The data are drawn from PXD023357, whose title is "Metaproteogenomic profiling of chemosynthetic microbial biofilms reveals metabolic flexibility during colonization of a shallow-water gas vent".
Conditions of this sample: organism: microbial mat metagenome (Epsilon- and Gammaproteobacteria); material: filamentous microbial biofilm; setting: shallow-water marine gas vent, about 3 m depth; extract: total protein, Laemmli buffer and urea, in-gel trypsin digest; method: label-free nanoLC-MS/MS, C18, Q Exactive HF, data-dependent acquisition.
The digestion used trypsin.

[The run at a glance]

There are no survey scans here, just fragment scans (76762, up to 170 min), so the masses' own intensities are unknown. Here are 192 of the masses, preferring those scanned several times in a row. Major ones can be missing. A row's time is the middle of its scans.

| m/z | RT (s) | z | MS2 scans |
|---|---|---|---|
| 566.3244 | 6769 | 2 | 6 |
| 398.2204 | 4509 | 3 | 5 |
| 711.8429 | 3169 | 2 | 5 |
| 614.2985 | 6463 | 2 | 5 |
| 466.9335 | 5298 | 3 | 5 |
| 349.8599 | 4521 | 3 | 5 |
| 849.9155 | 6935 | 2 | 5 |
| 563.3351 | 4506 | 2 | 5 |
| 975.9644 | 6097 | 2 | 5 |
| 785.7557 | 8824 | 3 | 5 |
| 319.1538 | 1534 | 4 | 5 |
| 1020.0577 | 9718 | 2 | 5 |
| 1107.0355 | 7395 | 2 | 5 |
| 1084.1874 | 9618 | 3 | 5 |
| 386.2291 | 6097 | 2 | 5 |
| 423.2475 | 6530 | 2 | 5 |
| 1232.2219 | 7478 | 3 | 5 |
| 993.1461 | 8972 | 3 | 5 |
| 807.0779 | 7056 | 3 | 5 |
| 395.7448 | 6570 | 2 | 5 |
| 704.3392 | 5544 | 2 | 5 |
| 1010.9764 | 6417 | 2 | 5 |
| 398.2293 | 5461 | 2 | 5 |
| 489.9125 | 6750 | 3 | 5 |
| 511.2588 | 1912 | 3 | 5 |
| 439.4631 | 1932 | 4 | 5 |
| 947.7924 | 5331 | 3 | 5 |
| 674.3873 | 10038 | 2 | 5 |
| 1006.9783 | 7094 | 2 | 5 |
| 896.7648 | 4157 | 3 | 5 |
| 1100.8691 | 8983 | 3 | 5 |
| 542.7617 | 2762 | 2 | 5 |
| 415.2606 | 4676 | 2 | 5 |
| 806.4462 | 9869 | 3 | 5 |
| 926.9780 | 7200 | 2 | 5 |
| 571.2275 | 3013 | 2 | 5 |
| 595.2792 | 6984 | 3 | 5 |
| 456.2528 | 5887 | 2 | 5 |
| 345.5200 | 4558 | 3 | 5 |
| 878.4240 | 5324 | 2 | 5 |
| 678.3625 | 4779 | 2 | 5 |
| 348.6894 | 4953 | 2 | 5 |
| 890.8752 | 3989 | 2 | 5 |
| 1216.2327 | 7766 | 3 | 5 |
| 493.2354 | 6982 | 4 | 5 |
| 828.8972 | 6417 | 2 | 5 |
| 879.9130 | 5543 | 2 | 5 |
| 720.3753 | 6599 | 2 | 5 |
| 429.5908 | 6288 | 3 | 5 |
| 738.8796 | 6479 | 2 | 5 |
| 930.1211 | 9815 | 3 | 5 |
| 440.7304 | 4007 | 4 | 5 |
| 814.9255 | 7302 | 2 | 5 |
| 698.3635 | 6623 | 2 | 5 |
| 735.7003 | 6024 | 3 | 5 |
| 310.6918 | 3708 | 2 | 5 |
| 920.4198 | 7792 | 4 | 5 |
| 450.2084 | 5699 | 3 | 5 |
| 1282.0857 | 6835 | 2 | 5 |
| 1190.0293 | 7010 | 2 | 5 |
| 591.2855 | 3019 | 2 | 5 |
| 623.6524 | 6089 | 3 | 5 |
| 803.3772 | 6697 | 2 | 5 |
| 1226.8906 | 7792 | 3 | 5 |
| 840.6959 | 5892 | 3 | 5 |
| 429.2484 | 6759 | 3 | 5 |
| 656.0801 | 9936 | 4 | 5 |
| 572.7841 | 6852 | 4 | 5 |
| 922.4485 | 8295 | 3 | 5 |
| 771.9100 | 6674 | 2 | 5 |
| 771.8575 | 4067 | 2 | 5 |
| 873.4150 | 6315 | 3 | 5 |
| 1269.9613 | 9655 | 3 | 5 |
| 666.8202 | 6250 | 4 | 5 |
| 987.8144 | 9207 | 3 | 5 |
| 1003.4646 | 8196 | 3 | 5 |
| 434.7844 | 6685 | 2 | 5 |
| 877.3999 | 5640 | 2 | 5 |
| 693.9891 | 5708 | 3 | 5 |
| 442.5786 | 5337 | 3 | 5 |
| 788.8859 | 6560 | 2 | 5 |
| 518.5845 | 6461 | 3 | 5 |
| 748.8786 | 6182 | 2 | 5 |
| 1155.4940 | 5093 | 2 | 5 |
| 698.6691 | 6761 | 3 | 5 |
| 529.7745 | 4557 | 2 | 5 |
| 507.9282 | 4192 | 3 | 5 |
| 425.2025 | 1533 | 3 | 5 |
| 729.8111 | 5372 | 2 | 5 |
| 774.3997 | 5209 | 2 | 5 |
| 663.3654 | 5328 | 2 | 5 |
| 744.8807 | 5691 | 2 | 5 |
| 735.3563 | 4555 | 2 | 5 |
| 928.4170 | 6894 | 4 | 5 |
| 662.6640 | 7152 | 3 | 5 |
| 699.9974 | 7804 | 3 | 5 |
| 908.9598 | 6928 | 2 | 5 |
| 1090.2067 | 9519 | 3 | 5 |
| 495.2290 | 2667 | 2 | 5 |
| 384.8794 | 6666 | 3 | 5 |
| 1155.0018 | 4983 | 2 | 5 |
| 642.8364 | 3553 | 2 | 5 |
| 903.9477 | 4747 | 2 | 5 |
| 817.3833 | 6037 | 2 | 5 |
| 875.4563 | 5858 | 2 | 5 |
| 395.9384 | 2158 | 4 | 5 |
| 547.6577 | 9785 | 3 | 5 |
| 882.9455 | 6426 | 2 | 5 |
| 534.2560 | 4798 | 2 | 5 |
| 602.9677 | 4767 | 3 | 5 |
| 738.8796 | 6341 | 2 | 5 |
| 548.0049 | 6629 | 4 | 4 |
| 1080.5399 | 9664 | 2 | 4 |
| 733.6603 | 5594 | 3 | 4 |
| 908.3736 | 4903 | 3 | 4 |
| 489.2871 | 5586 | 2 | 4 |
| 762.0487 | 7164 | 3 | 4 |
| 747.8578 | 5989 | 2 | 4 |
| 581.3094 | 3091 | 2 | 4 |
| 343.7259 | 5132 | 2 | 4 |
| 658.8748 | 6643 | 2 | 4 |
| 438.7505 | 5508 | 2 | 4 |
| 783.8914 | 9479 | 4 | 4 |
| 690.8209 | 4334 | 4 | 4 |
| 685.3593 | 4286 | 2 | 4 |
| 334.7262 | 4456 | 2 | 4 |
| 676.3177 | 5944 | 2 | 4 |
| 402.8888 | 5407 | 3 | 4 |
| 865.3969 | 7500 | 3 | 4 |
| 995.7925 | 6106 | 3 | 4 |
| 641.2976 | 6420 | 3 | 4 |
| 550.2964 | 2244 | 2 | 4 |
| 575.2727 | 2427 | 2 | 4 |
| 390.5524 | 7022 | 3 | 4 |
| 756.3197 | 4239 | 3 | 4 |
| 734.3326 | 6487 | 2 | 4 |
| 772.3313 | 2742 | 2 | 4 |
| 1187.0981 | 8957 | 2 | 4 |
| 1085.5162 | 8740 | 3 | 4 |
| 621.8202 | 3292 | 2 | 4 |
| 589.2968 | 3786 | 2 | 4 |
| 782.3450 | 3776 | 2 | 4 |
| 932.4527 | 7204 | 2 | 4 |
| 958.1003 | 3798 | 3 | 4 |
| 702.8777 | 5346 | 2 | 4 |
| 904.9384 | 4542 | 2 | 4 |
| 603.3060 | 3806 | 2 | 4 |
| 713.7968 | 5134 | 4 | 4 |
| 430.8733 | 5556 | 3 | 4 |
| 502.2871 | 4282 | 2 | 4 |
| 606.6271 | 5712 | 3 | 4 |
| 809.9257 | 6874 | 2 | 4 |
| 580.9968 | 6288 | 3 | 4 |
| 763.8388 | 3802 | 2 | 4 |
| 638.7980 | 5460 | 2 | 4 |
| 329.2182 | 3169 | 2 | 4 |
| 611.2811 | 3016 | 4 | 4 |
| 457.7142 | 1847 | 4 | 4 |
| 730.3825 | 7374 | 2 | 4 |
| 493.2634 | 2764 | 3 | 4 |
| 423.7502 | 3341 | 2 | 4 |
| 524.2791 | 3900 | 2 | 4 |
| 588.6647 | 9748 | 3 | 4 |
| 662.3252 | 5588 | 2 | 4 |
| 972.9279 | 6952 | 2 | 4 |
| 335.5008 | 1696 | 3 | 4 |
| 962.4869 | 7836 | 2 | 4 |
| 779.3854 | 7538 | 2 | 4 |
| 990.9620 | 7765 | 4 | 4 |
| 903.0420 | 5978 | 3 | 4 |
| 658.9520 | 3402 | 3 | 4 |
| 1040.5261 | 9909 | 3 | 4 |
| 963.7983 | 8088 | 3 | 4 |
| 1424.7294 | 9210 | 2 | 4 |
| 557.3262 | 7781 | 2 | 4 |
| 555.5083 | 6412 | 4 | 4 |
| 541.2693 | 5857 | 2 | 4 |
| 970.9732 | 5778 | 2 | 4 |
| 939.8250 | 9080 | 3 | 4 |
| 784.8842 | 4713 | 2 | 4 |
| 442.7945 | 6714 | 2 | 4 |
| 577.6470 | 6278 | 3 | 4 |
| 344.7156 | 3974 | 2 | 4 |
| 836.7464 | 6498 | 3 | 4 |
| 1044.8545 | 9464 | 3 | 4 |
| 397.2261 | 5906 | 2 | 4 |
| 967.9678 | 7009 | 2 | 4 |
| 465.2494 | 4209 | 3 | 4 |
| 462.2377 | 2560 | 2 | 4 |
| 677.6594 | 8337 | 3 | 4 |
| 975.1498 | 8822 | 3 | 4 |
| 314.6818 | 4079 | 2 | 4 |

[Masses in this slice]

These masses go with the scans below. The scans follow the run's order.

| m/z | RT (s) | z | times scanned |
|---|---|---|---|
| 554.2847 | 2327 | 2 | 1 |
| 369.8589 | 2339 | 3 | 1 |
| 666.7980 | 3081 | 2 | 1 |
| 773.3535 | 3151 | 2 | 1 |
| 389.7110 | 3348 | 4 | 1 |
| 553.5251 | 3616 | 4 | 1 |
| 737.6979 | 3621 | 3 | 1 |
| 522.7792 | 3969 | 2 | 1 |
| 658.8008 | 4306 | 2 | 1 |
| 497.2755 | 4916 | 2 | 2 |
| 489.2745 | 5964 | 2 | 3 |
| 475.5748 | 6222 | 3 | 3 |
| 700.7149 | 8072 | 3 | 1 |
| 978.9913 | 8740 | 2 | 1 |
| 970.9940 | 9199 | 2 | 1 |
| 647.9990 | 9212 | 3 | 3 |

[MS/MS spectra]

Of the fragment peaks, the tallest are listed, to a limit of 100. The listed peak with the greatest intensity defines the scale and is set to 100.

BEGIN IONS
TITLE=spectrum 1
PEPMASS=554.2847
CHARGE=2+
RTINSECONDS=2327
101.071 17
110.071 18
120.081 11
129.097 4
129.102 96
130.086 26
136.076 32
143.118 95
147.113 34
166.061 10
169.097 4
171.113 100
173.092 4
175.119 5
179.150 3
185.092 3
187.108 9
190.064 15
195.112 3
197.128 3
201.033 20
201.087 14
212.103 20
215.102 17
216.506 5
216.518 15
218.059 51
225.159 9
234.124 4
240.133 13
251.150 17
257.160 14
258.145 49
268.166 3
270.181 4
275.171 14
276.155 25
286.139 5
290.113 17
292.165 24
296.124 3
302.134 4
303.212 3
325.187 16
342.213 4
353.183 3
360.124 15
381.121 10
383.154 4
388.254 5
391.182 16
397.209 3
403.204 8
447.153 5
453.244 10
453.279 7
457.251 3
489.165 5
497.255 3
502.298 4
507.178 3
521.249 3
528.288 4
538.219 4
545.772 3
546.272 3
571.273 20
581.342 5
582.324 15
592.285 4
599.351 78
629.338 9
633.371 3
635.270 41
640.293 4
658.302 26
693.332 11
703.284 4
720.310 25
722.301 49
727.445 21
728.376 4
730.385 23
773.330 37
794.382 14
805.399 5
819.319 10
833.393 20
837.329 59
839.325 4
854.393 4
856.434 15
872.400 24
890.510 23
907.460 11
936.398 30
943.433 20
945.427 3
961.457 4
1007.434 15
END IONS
Fragment annotation:
- y1, 147.113
- y2, 275.171
- y3, 388.254
- y4, 502.298
- y5, 599.351
- y6, 727.445
- y7, 890.510
- b2, 218.059
- b3, 381.121
- b6, 720.310
- b7, 833.393
- b8, 961.457
- y1-H2O, 129.102
- y1-NH3, 130.086
- y2-H2O, 257.160
- y2-NH3, 258.145
- y5-NH3, 582.324
- b6-NH3, 703.284
- a2, 190.064
- a7, 805.399
- precursor-NH3^2, 545.772
- int. PNI, 325.187
- int. PNIQ, 453.244
- int. KPNI, 453.279
- Imm-Q, 101.071
- Imm-Y, 136.076
- precursor-NH3^2+i, 546.272
Likeliest peptide: GC[Carbamidomethyl]YKPNIQK
Match confidence: confident, 99%

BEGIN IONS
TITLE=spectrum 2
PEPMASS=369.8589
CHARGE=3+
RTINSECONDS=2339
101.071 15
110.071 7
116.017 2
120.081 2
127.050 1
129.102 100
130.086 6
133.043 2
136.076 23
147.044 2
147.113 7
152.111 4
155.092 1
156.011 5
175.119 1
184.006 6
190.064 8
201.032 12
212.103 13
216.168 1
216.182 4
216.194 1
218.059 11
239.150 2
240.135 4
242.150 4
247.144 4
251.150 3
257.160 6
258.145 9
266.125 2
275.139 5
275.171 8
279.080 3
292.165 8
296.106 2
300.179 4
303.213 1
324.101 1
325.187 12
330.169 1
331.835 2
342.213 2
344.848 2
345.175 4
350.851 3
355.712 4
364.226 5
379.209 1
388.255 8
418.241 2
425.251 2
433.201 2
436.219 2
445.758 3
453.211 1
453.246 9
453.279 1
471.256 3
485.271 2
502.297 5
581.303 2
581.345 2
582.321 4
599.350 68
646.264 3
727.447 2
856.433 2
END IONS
The same neutral mass as scan 1, at another charge and at about the same time. Shared peaks include that scan's b2, y1, y2, y3, y4, y5 and y6.
Fragment annotation:
- y1, 147.113
- y2, 275.171
- y3, 388.255
- y4, 502.297
- y5, 599.350
- y5^2, 300.179
- y6, 727.447
- y6^2, 364.226
- y7^2, 445.758
- y8^3, 350.851
- b2, 218.059
- y1-H2O, 129.102
- y1-NH3, 130.086
- y2-H2O, 257.160
- y2-NH3, 258.145
- y4-NH3, 485.271
- y5-NH3, 582.321
- y6-NH3^2, 355.712
- a2, 190.064
- int. PNI, 325.187
- int. PNIQ, 453.246
- int. KPNI, 453.279
- Imm-Q, 101.071
- Imm-C(cam), 133.043
- Imm-Y, 136.076
Likeliest peptide: GC[Carbamidomethyl]YKPNIQK
Match confidence: confident, 99%

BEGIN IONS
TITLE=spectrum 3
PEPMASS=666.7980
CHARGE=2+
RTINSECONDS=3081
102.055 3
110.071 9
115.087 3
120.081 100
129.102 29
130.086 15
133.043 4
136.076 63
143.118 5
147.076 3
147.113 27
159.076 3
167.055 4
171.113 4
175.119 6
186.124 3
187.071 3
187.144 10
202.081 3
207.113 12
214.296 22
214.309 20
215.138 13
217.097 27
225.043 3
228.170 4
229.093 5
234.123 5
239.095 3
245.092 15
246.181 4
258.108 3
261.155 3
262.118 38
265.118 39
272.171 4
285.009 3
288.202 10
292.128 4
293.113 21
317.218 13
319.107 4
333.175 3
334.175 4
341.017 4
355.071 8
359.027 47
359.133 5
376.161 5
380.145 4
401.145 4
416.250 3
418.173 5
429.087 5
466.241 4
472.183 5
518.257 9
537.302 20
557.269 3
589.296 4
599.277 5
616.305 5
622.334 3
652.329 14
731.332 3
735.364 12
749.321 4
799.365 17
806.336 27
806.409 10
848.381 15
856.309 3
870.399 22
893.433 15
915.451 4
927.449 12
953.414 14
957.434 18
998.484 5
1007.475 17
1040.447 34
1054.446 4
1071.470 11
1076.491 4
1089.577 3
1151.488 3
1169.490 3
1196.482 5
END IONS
Fragment annotation:
- y1, 147.113
- y2, 246.181
- y3, 317.218
- y5, 537.302
- y6, 652.329
- y7, 799.365
- y8, 870.399
- y9, 957.434
- y10, 1071.470
- b2, 262.118
- b3, 376.161
- y1-H2O, 129.102
- y1-NH3, 130.086
- y2-H2O, 228.170
- y7-CH4SO, 735.364
- y9-CH4SO, 893.433
- y10-CH4SO, 1007.475
- y10-NH3, 1054.446
- b2-NH3, 245.092
- b3-NH3, 359.133
- a2, 234.123
- int. GYA, 292.128
- int. YAV, 334.175
- Imm-F, 120.081
- Imm-Y, 136.076
Likeliest peptide: FNNSAM[Oxidation]DGYAVK
Match confidence: confident, 99%

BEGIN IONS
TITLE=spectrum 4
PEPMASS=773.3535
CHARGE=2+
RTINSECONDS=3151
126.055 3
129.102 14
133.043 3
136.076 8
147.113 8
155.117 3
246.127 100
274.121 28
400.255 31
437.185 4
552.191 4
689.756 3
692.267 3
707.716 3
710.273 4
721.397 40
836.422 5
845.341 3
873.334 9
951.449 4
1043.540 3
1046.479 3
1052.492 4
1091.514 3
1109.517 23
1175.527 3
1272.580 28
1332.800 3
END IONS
Fragment annotation:
- y1, 147.113
- y4, 400.255
- y7, 721.397
- y8, 836.422
- y9, 951.449
- y10, 1052.492
- y11, 1109.517
- y12, 1272.580
- b2, 274.121
- b3, 437.185
- b6, 710.273
- y1-H2O, 129.102
- y11-H2O, 1091.514
- b6-H2O, 692.267
- a1, 133.043
- a2, 246.127
- Imm-Y, 136.076
Likeliest peptide: C[Carbamidomethyl]IYGTDDPSHPGVK
Match confidence: confident, 99%

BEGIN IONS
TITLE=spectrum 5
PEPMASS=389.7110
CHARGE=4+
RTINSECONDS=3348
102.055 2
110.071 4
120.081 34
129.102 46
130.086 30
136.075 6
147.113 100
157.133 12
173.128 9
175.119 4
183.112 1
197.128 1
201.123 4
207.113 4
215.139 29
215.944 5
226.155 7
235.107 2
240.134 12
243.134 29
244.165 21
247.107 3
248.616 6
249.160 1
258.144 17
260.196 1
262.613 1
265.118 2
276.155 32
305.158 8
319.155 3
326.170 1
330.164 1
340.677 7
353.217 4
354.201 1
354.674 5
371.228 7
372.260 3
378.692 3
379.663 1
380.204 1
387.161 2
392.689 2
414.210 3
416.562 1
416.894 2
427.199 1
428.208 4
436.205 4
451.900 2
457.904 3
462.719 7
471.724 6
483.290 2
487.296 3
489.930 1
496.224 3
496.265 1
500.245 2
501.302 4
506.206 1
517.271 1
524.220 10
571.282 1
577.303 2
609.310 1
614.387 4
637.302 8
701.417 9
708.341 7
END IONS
Fragment annotation:
- y1, 147.113
- y2, 244.165
- y3, 372.260
- y4, 501.302
- y5, 614.387
- y6, 701.417
- y11^3, 457.904
- b5, 571.282
- b6, 708.341
- b6^2, 354.674
- b7^2, 428.208
- b8^2, 471.724
- y1-H2O, 129.102
- y1-NH3, 130.086
- y2-H2O, 226.155
- y4-H2O, 483.290
- b8-H2O^2, 462.719
- a2, 157.133
- int. SL-CO, 173.128
- int. SL-H2O, 183.112
- int. SL, 201.123
- int. FS-CO, 207.113
- int. LE-CO, 215.139
- int. FS, 235.107
- int. EK-H2O, 240.134
- int. LE, 243.134
- int. EK, 258.144
- int. SLE, 330.164
- int. LEK-H2O, 353.217
- int. LEK, 371.228
- int. DRD, 387.161
- int. LDRD, 500.245
- int. DRDH, 524.220
- Imm-E, 102.055
- Imm-H, 110.071
- Imm-F, 120.081
Likeliest peptide: ALDRDHFSLEKPK
Match confidence: confident, 99%

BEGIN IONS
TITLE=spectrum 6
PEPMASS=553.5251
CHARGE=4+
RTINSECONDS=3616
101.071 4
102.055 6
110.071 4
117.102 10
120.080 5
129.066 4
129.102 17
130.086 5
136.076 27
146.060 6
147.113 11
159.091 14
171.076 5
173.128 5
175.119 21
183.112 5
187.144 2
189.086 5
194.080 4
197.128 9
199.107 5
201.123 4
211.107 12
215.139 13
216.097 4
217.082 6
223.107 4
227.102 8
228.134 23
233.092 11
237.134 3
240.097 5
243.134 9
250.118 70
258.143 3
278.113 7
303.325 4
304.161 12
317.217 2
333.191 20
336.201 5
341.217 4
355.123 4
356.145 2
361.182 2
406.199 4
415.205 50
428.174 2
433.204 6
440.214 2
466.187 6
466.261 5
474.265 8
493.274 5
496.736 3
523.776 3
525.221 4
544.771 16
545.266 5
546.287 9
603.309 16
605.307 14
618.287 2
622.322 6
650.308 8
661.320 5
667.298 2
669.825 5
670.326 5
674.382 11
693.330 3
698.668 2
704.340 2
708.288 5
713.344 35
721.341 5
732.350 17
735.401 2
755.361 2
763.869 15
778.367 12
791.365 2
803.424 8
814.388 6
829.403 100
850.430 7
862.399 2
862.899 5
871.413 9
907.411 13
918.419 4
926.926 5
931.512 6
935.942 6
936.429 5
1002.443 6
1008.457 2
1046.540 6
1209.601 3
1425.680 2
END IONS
Fragment annotation:
- y1, 175.119
- y2, 304.161
- y3, 433.204
- y4, 546.287
- y5, 674.382
- y6, 803.424
- y7, 931.512
- y7^2, 466.261
- y8, 1046.540
- y8^2, 523.776
- y9, 1209.601
- y9^2, 605.307
- y10^2, 669.825
- y11, 1425.680
- y11^2, 713.344
- y12^2, 763.869
- y13^2, 814.388
- y14^2, 871.413
- y15^2, 935.942
- b3, 341.217
- y10-NH3^2, 661.320
- y11-H2O^2, 704.340
- y12-NH3^2, 755.361
- y14-H2O^2, 862.399
- y14-NH3^2, 862.899
- y15-H2O^2, 926.926
- Imm-Q, 101.071
- Imm-E, 102.055
- Imm-Y, 136.076
- y10^2+i, 670.326
Likeliest peptide: IQVENTTSEYDKEKLQ[Deamidated]ER
Match confidence: confident, 99%

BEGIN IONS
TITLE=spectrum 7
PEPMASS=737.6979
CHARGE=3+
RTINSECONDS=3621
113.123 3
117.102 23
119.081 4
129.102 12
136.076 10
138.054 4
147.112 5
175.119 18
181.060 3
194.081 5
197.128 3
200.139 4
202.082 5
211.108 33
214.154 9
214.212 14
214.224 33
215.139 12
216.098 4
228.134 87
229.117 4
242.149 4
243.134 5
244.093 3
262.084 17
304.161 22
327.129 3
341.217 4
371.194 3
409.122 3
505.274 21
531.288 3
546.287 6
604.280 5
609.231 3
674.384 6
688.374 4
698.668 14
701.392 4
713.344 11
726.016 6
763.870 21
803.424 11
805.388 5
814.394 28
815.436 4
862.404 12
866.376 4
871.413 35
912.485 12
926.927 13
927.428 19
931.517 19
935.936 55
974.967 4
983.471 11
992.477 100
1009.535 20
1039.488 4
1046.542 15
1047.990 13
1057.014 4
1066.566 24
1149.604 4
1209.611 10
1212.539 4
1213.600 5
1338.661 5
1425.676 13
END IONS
Same neutral mass as scan 6, in a different charge state and at about the same time. Shared peaks include that scan's y8, y9, y11, y11^2, y12^2, y13^2, y14^2 and y15^2.
Fragment annotation:
- y1, 175.119
- y2, 304.161
- y4, 546.287
- y5, 674.384
- y6, 803.424
- y7, 931.517
- y8, 1046.542
- y9, 1209.611
- y10, 1338.661
- y11, 1425.676
- y11^2, 713.344
- y12^2, 763.870
- y13^2, 814.394
- y14^2, 871.413
- y15^2, 935.936
- b2, 242.149
- b3, 341.217
- y13-H2O^2, 805.388
- y14-H2O^2, 862.404
- y15-H2O^2, 926.927
- y15-NH3^2, 927.428
- a2, 214.154
- Imm-Y, 136.076
Likeliest peptide: IQVENTTSEYDKEKLQ[Deamidated]ER
Match confidence: confident, 98%

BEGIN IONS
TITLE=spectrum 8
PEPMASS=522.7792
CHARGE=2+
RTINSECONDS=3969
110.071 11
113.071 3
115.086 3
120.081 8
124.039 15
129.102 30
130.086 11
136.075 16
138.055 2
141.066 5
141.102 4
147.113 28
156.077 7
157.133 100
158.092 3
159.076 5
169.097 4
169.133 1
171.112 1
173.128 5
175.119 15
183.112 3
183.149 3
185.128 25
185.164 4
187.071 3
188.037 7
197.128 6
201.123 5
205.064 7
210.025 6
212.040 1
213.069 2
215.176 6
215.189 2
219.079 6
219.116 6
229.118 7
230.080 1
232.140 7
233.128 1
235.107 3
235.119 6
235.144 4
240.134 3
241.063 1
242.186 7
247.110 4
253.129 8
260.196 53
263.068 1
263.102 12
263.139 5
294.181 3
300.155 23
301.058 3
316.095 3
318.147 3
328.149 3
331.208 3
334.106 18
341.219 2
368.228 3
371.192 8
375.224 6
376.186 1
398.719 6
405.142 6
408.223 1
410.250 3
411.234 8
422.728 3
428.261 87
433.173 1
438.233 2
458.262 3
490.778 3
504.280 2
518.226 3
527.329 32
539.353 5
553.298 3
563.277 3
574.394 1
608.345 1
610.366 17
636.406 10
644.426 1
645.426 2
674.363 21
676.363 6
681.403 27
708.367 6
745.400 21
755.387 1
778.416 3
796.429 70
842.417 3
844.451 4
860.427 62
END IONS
Fragment annotation:
- y1, 175.119
- y2, 232.140
- y3, 331.208
- y4, 428.261
- y5, 527.329
- y6, 674.363
- y7, 745.400
- y8, 860.427
- b2, 185.128
- b3, 300.155
- b4, 371.192
- b5, 518.226
- y1-NH3, 158.092
- y4-H2O, 410.250
- y4-NH3, 411.234
- y6-CH4SO, 610.366
- y7-CH4SO, 681.403
- y8-CH4SO, 796.429
- y8-H2O, 842.417
- b6-CH4SO, 553.298
- a2, 157.133
- precursor-CH4SO^2, 490.778
- int. DA-CO, 159.076
- int. VP-CO, 169.133
- int. DA, 187.071
- int. VP, 197.128
- int. LD-CO, 201.123
- int. AM[Oxidation], 219.079
- int. M[Oxidation]V-CO, 219.116
- int. LD, 229.118
- int. M[Oxidation]V, 247.110
- int. AM[Oxidation]V, 318.147
- int. DAM[Oxidation], 334.106
- int. DAM[Oxidation]V, 433.173
Likeliest peptide: ALDAM[Oxidation]VPVGR
Match confidence: possible, 55%
Next best: AIDAM[Oxidation]VPVGR, possible, 45%
The I/L forms fit the peaks equally well.

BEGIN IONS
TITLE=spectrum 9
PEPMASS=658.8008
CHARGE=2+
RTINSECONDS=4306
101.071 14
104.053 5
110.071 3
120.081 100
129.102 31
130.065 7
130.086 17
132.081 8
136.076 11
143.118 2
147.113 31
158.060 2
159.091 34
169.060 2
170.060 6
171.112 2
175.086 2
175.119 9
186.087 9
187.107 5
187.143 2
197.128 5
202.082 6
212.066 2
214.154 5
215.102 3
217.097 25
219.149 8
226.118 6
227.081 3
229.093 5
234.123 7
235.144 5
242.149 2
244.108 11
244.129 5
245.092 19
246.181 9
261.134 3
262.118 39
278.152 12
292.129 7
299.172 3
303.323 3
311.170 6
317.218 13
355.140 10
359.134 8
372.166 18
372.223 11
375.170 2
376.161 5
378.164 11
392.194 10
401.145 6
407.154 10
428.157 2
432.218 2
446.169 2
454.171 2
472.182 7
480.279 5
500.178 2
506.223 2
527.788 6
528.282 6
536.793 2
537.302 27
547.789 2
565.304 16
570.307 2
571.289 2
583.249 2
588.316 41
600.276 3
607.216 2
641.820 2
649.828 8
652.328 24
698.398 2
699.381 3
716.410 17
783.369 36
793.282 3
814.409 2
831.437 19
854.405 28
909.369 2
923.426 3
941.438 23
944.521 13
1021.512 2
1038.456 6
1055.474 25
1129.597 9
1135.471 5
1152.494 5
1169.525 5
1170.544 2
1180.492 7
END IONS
Against scan 3, the neutral mass is about 15.99 Da lighter. The peaks in common include scan 3's b2, b3, y1, y2, y3, y5 and y6. Shifted by that mass: that scan's y7 to 783.369, y8 to 854.405, y9 to 941.438, y10 to 1055.474.
Fragment annotation:
- y1, 147.113
- y2, 246.181
- y3, 317.218
- y4, 480.279
- y5, 537.302
- y6, 652.328
- y7, 783.369
- y8, 854.405
- y9, 941.438
- y10, 1055.474
- y11, 1169.525
- b2, 262.118
- b3, 376.161
- y1-H2O, 129.102
- y1-NH3, 130.086
- y9-H2O, 923.426
- y10-NH3, 1038.456
- b2-H2O, 244.108
- b2-NH3, 245.092
- b3-NH3, 359.134
- b4-NH3, 446.169
- a2, 234.123
- int. AV-CO, 143.118
- int. AV, 171.112
- int. NS, 202.082
- int. NN, 229.093
- int. GYA, 292.129
- int. DGYA, 407.154
- Imm-M, 104.053
- Imm-F, 120.081
- Imm-Y, 136.076
Likeliest peptide: FNNSAMDGYAVK
Match confidence: confident, 99%
Another precursor seems to contribute: WGQLDKPVNMK, 2+, precursor 658.35. Ions: y2 278.152, b3 372.166, y3 392.194, y5 588.316, b5 600.276, y6 716.410, y7 831.437, y8 944.521, y10 1129.597

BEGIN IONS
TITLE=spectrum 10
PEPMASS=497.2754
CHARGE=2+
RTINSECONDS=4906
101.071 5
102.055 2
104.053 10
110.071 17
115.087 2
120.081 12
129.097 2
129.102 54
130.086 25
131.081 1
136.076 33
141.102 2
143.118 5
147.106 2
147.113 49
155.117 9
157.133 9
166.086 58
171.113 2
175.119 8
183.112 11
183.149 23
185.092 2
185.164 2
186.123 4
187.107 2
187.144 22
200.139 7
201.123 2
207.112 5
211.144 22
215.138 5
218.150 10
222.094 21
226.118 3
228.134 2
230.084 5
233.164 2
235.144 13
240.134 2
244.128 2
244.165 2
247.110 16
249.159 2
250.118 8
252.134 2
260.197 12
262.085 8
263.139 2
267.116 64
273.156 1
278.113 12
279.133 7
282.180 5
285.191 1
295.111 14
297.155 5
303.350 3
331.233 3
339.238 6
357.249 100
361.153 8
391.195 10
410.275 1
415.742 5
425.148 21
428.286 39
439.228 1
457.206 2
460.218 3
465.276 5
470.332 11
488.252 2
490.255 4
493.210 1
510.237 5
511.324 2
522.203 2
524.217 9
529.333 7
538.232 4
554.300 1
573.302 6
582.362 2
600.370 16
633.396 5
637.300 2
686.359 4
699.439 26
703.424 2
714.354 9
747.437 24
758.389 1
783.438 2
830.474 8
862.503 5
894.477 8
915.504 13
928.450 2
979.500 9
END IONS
Fragment annotation:
- y1, 147.113
- y2, 260.197
- y3, 357.249
- y4, 470.332
- y5, 633.396
- y6, 747.437
- y7, 894.477
- b2, 247.110
- b3, 361.153
- b4, 524.217
- b5, 637.300
- y1-H2O, 129.102
- y1-NH3, 130.086
- y3-H2O, 339.238
- y7-CH4SO, 830.474
- y7-NH3^2, 439.228
- b2-CH4SO, 183.112
- b3-CH4SO, 297.155
- b4-CH4SO, 460.218
- b5-CH4SO, 573.302
- b7-CH4SO, 783.438
- precursor-CH4SO^2, 465.276
- int. NYI, 391.195
- int. M[Oxidation]NY, 425.148
- int. NYIP, 488.252
- int. M[Oxidation]NYI, 538.232
- Imm-M, 104.053
- Imm-Y, 136.076
Likeliest peptide: VM[Oxidation]NYIPIK
Match confidence: confident, 99%

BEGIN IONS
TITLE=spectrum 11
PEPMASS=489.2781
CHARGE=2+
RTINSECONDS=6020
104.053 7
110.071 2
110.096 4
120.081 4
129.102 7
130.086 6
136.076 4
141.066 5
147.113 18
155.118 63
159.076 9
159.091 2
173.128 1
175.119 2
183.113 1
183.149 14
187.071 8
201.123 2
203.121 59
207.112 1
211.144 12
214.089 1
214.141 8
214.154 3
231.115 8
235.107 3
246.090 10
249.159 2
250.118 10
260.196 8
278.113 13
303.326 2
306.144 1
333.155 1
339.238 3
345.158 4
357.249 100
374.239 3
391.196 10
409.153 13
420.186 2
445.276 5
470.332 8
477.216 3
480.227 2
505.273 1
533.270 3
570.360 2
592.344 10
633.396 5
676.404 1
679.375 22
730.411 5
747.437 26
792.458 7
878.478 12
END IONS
Compared with scan 10, the neutral mass is about 15.99 Da lighter. Recurring here: that scan's y1, y2, y3, y4, y5 and y6. Shifted by that mass: scan 10's b2 to 231.115, b3 to 345.158, y7 to 878.478.
Fragment annotation:
- y1, 147.113
- y2, 260.196
- y3, 357.249
- y4, 470.332
- y5, 633.396
- y6, 747.437
- y7, 878.478
- b2, 231.115
- b3, 345.158
- y1-H2O, 129.102
- y1-NH3, 130.086
- y3-H2O, 339.238
- y6-NH3, 730.411
- a2, 203.121
- int. IP-CO, 183.149
- int. IP, 211.144
- int. MN, 246.090
- int. NY-CO, 250.118
- int. NY, 278.113
- int. NYI, 391.196
- int. MNY, 409.153
- Imm-M, 104.053
- Imm-Y, 136.076
Likeliest peptide: VMNYIPIK
Match confidence: confident, 99%

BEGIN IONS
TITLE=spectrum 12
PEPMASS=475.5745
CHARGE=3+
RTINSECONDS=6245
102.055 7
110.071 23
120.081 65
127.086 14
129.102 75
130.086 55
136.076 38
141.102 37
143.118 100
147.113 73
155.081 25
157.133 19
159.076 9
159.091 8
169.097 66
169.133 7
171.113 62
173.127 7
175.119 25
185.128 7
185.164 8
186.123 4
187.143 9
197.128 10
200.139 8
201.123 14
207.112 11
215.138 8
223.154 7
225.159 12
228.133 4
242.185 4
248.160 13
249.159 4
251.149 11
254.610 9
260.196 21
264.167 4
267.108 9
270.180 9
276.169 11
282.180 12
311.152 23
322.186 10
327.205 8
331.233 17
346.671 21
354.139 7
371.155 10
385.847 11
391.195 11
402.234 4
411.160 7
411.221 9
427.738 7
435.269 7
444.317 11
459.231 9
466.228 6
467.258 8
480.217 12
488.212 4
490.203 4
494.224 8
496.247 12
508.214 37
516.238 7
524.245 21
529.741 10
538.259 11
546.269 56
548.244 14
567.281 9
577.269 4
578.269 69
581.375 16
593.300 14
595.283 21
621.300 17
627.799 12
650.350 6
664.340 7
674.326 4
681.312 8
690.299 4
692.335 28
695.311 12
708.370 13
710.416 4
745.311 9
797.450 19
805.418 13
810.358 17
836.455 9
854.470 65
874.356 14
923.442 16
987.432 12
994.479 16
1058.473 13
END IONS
Fragment annotation:
- y1, 147.113
- y2, 248.160
- y4, 466.228
- y7, 745.311
- y8, 874.356
- y9, 987.432
- y9^2, 494.224
- y10, 1058.473
- y10^2, 529.741
- y11^2, 578.269
- y11^3, 385.847
- y12^2, 627.799
- b2, 171.113
- b3, 270.180
- y1-H2O, 129.102
- y1-NH3, 130.086
- y4-CH4SO, 402.234
- y7-CH4SO, 681.312
- y8-CH4SO, 810.358
- y9-CH4SO, 923.442
- y10-CH4SO, 994.479
- y11-CH4SO^2, 546.269
- a2, 143.118
- a3, 242.185
- int. PAI, 282.180
- int. PAIE, 411.221
- Imm-E, 102.055
Likeliest peptide: GLVPAIEAADAM[Oxidation]TK and a sodium ion in place of a proton (+21.982 Da), position not fixed by the fragments
Match confidence: probable, 90%

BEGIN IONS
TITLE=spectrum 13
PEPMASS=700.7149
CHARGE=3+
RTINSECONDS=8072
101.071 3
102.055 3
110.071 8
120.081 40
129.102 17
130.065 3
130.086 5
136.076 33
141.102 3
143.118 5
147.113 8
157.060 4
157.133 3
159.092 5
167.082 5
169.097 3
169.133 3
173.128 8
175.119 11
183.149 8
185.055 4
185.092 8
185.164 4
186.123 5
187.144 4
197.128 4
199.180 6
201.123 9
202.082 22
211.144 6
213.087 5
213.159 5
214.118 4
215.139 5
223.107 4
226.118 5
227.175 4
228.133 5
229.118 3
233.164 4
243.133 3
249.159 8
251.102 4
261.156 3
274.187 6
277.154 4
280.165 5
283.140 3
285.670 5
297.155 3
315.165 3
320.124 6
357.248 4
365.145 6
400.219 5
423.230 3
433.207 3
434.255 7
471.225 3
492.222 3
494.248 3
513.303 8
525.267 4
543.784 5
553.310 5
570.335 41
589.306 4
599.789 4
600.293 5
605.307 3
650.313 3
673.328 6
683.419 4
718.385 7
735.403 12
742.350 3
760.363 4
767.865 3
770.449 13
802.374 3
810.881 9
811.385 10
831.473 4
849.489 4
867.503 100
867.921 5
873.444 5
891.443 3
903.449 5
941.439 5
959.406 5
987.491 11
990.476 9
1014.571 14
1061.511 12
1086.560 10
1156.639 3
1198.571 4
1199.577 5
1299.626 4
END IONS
Fragment annotation:
- y1, 175.119
- y2, 274.187
- y5, 570.335
- y5^2, 285.670
- y6, 683.419
- y7, 770.449
- y8, 867.503
- y8^2, 434.255
- y9, 1014.571
- b4, 400.219
- b5, 513.303
- b6, 673.328
- b7, 760.363
- b8, 873.444
- b9, 987.491
- b9^2, 494.248
- b10, 1086.560
- b10^2, 543.784
- y5-NH3, 553.310
- y5-NH3^2, 277.154
- y8-H2O, 849.489
- b3-H2O, 283.140
- b7-H2O, 742.350
- int. PS-H2O, 167.082
- int. SI-CO, 173.128
- int. IP-CO, 183.149
- int. PS, 185.092
- int. VI-CO, 185.164
- int. NV-CO, 186.123
- int. SI, 201.123
- int. IP, 211.144
- int. VI, 213.159
- int. NV, 214.118
- int. PQ, 226.118
- int. IN, 228.133
- int. PQA, 297.155
- int. SIN, 315.165
- Imm-Q, 101.071
- Imm-F, 120.081
Likeliest peptide: GDKVIC[Carbamidomethyl]SINVFPSIPQAVR
Match confidence: confident, 98%

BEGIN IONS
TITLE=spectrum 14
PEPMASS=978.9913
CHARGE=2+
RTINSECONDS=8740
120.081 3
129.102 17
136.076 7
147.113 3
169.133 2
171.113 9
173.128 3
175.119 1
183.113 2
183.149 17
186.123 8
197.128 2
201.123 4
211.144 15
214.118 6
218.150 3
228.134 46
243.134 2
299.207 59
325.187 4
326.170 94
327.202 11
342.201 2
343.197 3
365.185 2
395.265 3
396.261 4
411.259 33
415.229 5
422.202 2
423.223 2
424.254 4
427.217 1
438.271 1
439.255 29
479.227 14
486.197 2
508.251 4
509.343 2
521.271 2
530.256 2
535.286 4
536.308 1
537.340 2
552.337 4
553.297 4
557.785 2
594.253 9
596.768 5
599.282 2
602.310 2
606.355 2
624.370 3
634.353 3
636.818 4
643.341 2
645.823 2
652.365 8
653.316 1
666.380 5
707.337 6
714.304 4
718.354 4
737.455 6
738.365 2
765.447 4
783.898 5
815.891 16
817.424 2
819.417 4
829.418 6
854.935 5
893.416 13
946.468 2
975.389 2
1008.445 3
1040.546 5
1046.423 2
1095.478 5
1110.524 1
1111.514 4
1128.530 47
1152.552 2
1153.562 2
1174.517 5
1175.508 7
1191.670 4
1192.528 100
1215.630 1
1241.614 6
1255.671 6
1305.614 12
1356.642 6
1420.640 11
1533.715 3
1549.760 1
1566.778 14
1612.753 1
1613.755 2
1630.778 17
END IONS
Fragment annotation:
- y1, 147.113
- y2, 218.150
- y3, 365.185
- y4, 479.227
- y5, 594.253
- y6, 707.337
- y7, 893.416
- y8, 1008.445
- y9, 1095.478
- y10, 1192.528
- y10^2, 596.768
- y11, 1305.614
- y11^2, 653.316
- y12, 1420.640
- y13, 1533.715
- y14, 1630.778
- y14^2, 815.891
- b2, 171.113
- b3, 228.134
- b4, 327.202
- b5, 424.254
- b6, 537.340
- b7, 652.365
- b8, 765.447
- y1-H2O, 129.102
- y2-NH3, 201.123
- y4-CH4SO, 415.229
- y5-CH4SO, 530.256
- y6-CH4SO, 643.341
- y7-CH4SO, 829.418
- y10-CH4SO, 1128.530
- y10-H2O, 1174.517
- y10-NH3, 1175.508
- y11-CH4SO, 1241.614
- y12-CH4SO, 1356.642
- y14-CH4SO, 1566.778
- y14-H2O, 1612.753
- y14-NH3, 1613.755
- b7-H2O, 634.353
- a4, 299.207
- a5, 396.261
- a6, 509.343
- a7, 624.370
- a8, 737.455
- int. GGV, 214.118
- int. PLD, 326.170
- int. LDI, 342.201
- int. PLDI, 439.255
- int. PSDW, 486.197
- int. PLDIP, 536.308
- int. PSDWL, 599.282
- int. PSDWLD, 714.304
Likeliest peptide: IGGVPLDIPSDWLDNM[Oxidation]AK
Match confidence: confident, 99%

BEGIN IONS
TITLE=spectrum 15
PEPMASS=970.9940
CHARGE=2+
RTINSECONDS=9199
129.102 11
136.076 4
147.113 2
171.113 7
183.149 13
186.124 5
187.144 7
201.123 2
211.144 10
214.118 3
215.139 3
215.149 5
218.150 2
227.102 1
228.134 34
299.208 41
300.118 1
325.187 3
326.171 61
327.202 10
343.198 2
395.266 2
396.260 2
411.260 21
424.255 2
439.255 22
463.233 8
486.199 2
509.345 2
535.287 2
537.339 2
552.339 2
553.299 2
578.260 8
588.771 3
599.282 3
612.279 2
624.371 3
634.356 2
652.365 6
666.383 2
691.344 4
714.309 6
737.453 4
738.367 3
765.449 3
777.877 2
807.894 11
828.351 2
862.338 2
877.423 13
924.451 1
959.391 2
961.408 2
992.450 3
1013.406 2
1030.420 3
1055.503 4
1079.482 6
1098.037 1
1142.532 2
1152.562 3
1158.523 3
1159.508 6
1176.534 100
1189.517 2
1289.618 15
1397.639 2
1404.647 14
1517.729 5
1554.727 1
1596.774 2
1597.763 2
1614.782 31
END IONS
Compared with scan 14, this peptide measures about 15.99 Da lighter. Shared peaks include scan 14's b3, b4, b5, b6, b7, b8, y1 and y2. Moved by the same mass: that scan's y4 to 463.233, y5 to 578.260, y6 to 691.344, y7 to 877.423, y8 to 992.450.
Fragment annotation:
- y1, 147.113
- y2, 218.150
- y4, 463.233
- y5, 578.260
- y6, 691.344
- y7, 877.423
- y8, 992.450
- y9, 1079.482
- y10, 1176.534
- y10^2, 588.771
- y11, 1289.618
- y12, 1404.647
- y13, 1517.729
- y14, 1614.782
- y14^2, 807.894
- b2, 171.113
- b3, 228.134
- b4, 327.202
- b5, 424.255
- b6, 537.339
- b7, 652.365
- b8, 765.449
- y1-H2O, 129.102
- y2-NH3, 201.123
- y10-H2O, 1158.523
- y10-NH3, 1159.508
- y14-H2O, 1596.774
- y14-NH3, 1597.763
- b7-H2O, 634.356
- a4, 299.208
- a5, 396.260
- a6, 509.345
- a7, 624.371
- a8, 737.453
- int. PL-CO, 183.149
- int. PL, 211.144
- int. GGV, 214.118
- int. PSD, 300.118
- int. PLD, 326.171
- int. PLDI, 439.255
- int. PSDW, 486.199
- int. PSDWL, 599.282
- int. PSDWLD, 714.309
Likeliest peptide: IGGVPLDIPSDWLDNMAK
Match confidence: confident, 99%

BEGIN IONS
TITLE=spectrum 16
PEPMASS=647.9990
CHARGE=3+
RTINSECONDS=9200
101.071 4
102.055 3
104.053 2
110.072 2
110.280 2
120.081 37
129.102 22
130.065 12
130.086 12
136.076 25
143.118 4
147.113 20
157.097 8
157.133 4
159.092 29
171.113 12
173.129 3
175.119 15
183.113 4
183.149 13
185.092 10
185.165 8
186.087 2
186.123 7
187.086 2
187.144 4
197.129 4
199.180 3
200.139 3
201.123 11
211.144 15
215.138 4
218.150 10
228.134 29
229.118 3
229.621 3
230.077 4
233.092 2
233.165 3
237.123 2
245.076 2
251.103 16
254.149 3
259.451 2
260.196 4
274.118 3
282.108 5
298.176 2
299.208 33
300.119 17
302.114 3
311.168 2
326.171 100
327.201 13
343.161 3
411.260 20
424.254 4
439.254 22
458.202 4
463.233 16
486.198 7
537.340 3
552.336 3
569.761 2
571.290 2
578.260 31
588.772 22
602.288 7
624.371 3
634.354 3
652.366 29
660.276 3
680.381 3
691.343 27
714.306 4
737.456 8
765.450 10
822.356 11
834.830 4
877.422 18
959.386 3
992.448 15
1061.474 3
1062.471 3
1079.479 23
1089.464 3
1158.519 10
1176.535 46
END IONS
Fragment annotation:
- y1, 147.113
- y2, 218.150
- y4, 463.233
- y5, 578.260
- y6, 691.343
- y7, 877.422
- y8, 992.448
- y9, 1079.479
- y10, 1176.535
- y10^2, 588.772
- b2, 171.113
- b3, 228.134
- b4, 327.201
- b5, 424.254
- b6, 537.340
- b7, 652.366
- b8, 765.450
- y1-H2O, 129.102
- y1-NH3, 130.086
- y2-NH3, 201.123
- y9-H2O, 1061.474
- y10-H2O, 1158.519
- b7-H2O, 634.354
- a2, 143.118
- a3, 200.139
- a4, 299.208
- a7, 624.371
- a8, 737.456
- int. GV, 157.097
- int. PL-CO, 183.149
- int. PS, 185.092
- int. VP, 197.129
- int. PL, 211.144
- int. LD, 229.118
- int. DN, 230.077
- int. GVP, 254.149
- int. DW-CO, 274.118
- int. PSD-H2O, 282.108
- int. IPS, 298.176
- int. PSD, 300.119
- int. DW, 302.114
- int. PLD, 326.171
- int. LDN, 343.161
- int. PLDI, 439.254
- int. PSDW, 486.198
- int. PSDWLD, 714.306
- Imm-M, 104.053
- Imm-W, 159.092
- y9-H2O+i, 1062.471
Likeliest peptide: IGGVPLDIPSDWLDNMAK picked at isotope +1
Match confidence: confident, 99%

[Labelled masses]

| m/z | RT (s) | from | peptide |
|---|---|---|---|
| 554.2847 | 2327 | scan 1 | GC[Carbamidomethyl]YKPNIQK |
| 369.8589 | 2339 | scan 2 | GC[Carbamidomethyl]YKPNIQK |
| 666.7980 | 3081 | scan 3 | FNNSAM[Oxidation]DGYAVK |
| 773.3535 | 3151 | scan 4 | C[Carbamidomethyl]IYGTDDPSHPGVK |
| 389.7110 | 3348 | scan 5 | ALDRDHFSLEKPK |
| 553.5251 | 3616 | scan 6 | IQVENTTSEYDKEKLQ[Deamidated]ER |
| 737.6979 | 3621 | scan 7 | IQVENTTSEYDKEKLQ[Deamidated]ER |
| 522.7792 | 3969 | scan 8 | ALDAM[Oxidation]VPVGR (I or L uncertain) |
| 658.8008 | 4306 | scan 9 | FNNSAMDGYAVK |
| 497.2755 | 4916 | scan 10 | VM[Oxidation]NYIPIK |
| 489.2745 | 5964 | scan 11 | VMNYIPIK |
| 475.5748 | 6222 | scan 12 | GLVPAIEAADAM[Oxidation]TK + a sodium ion in place of a proton (+21.982 Da) (site open) |
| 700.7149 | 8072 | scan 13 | GDKVIC[Carbamidomethyl]SINVFPSIPQAVR |
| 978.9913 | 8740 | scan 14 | IGGVPLDIPSDWLDNM[Oxidation]AK |
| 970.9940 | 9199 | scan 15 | IGGVPLDIPSDWLDNMAK |
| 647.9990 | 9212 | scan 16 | IGGVPLDIPSDWLDNMAK picked at isotope +1 |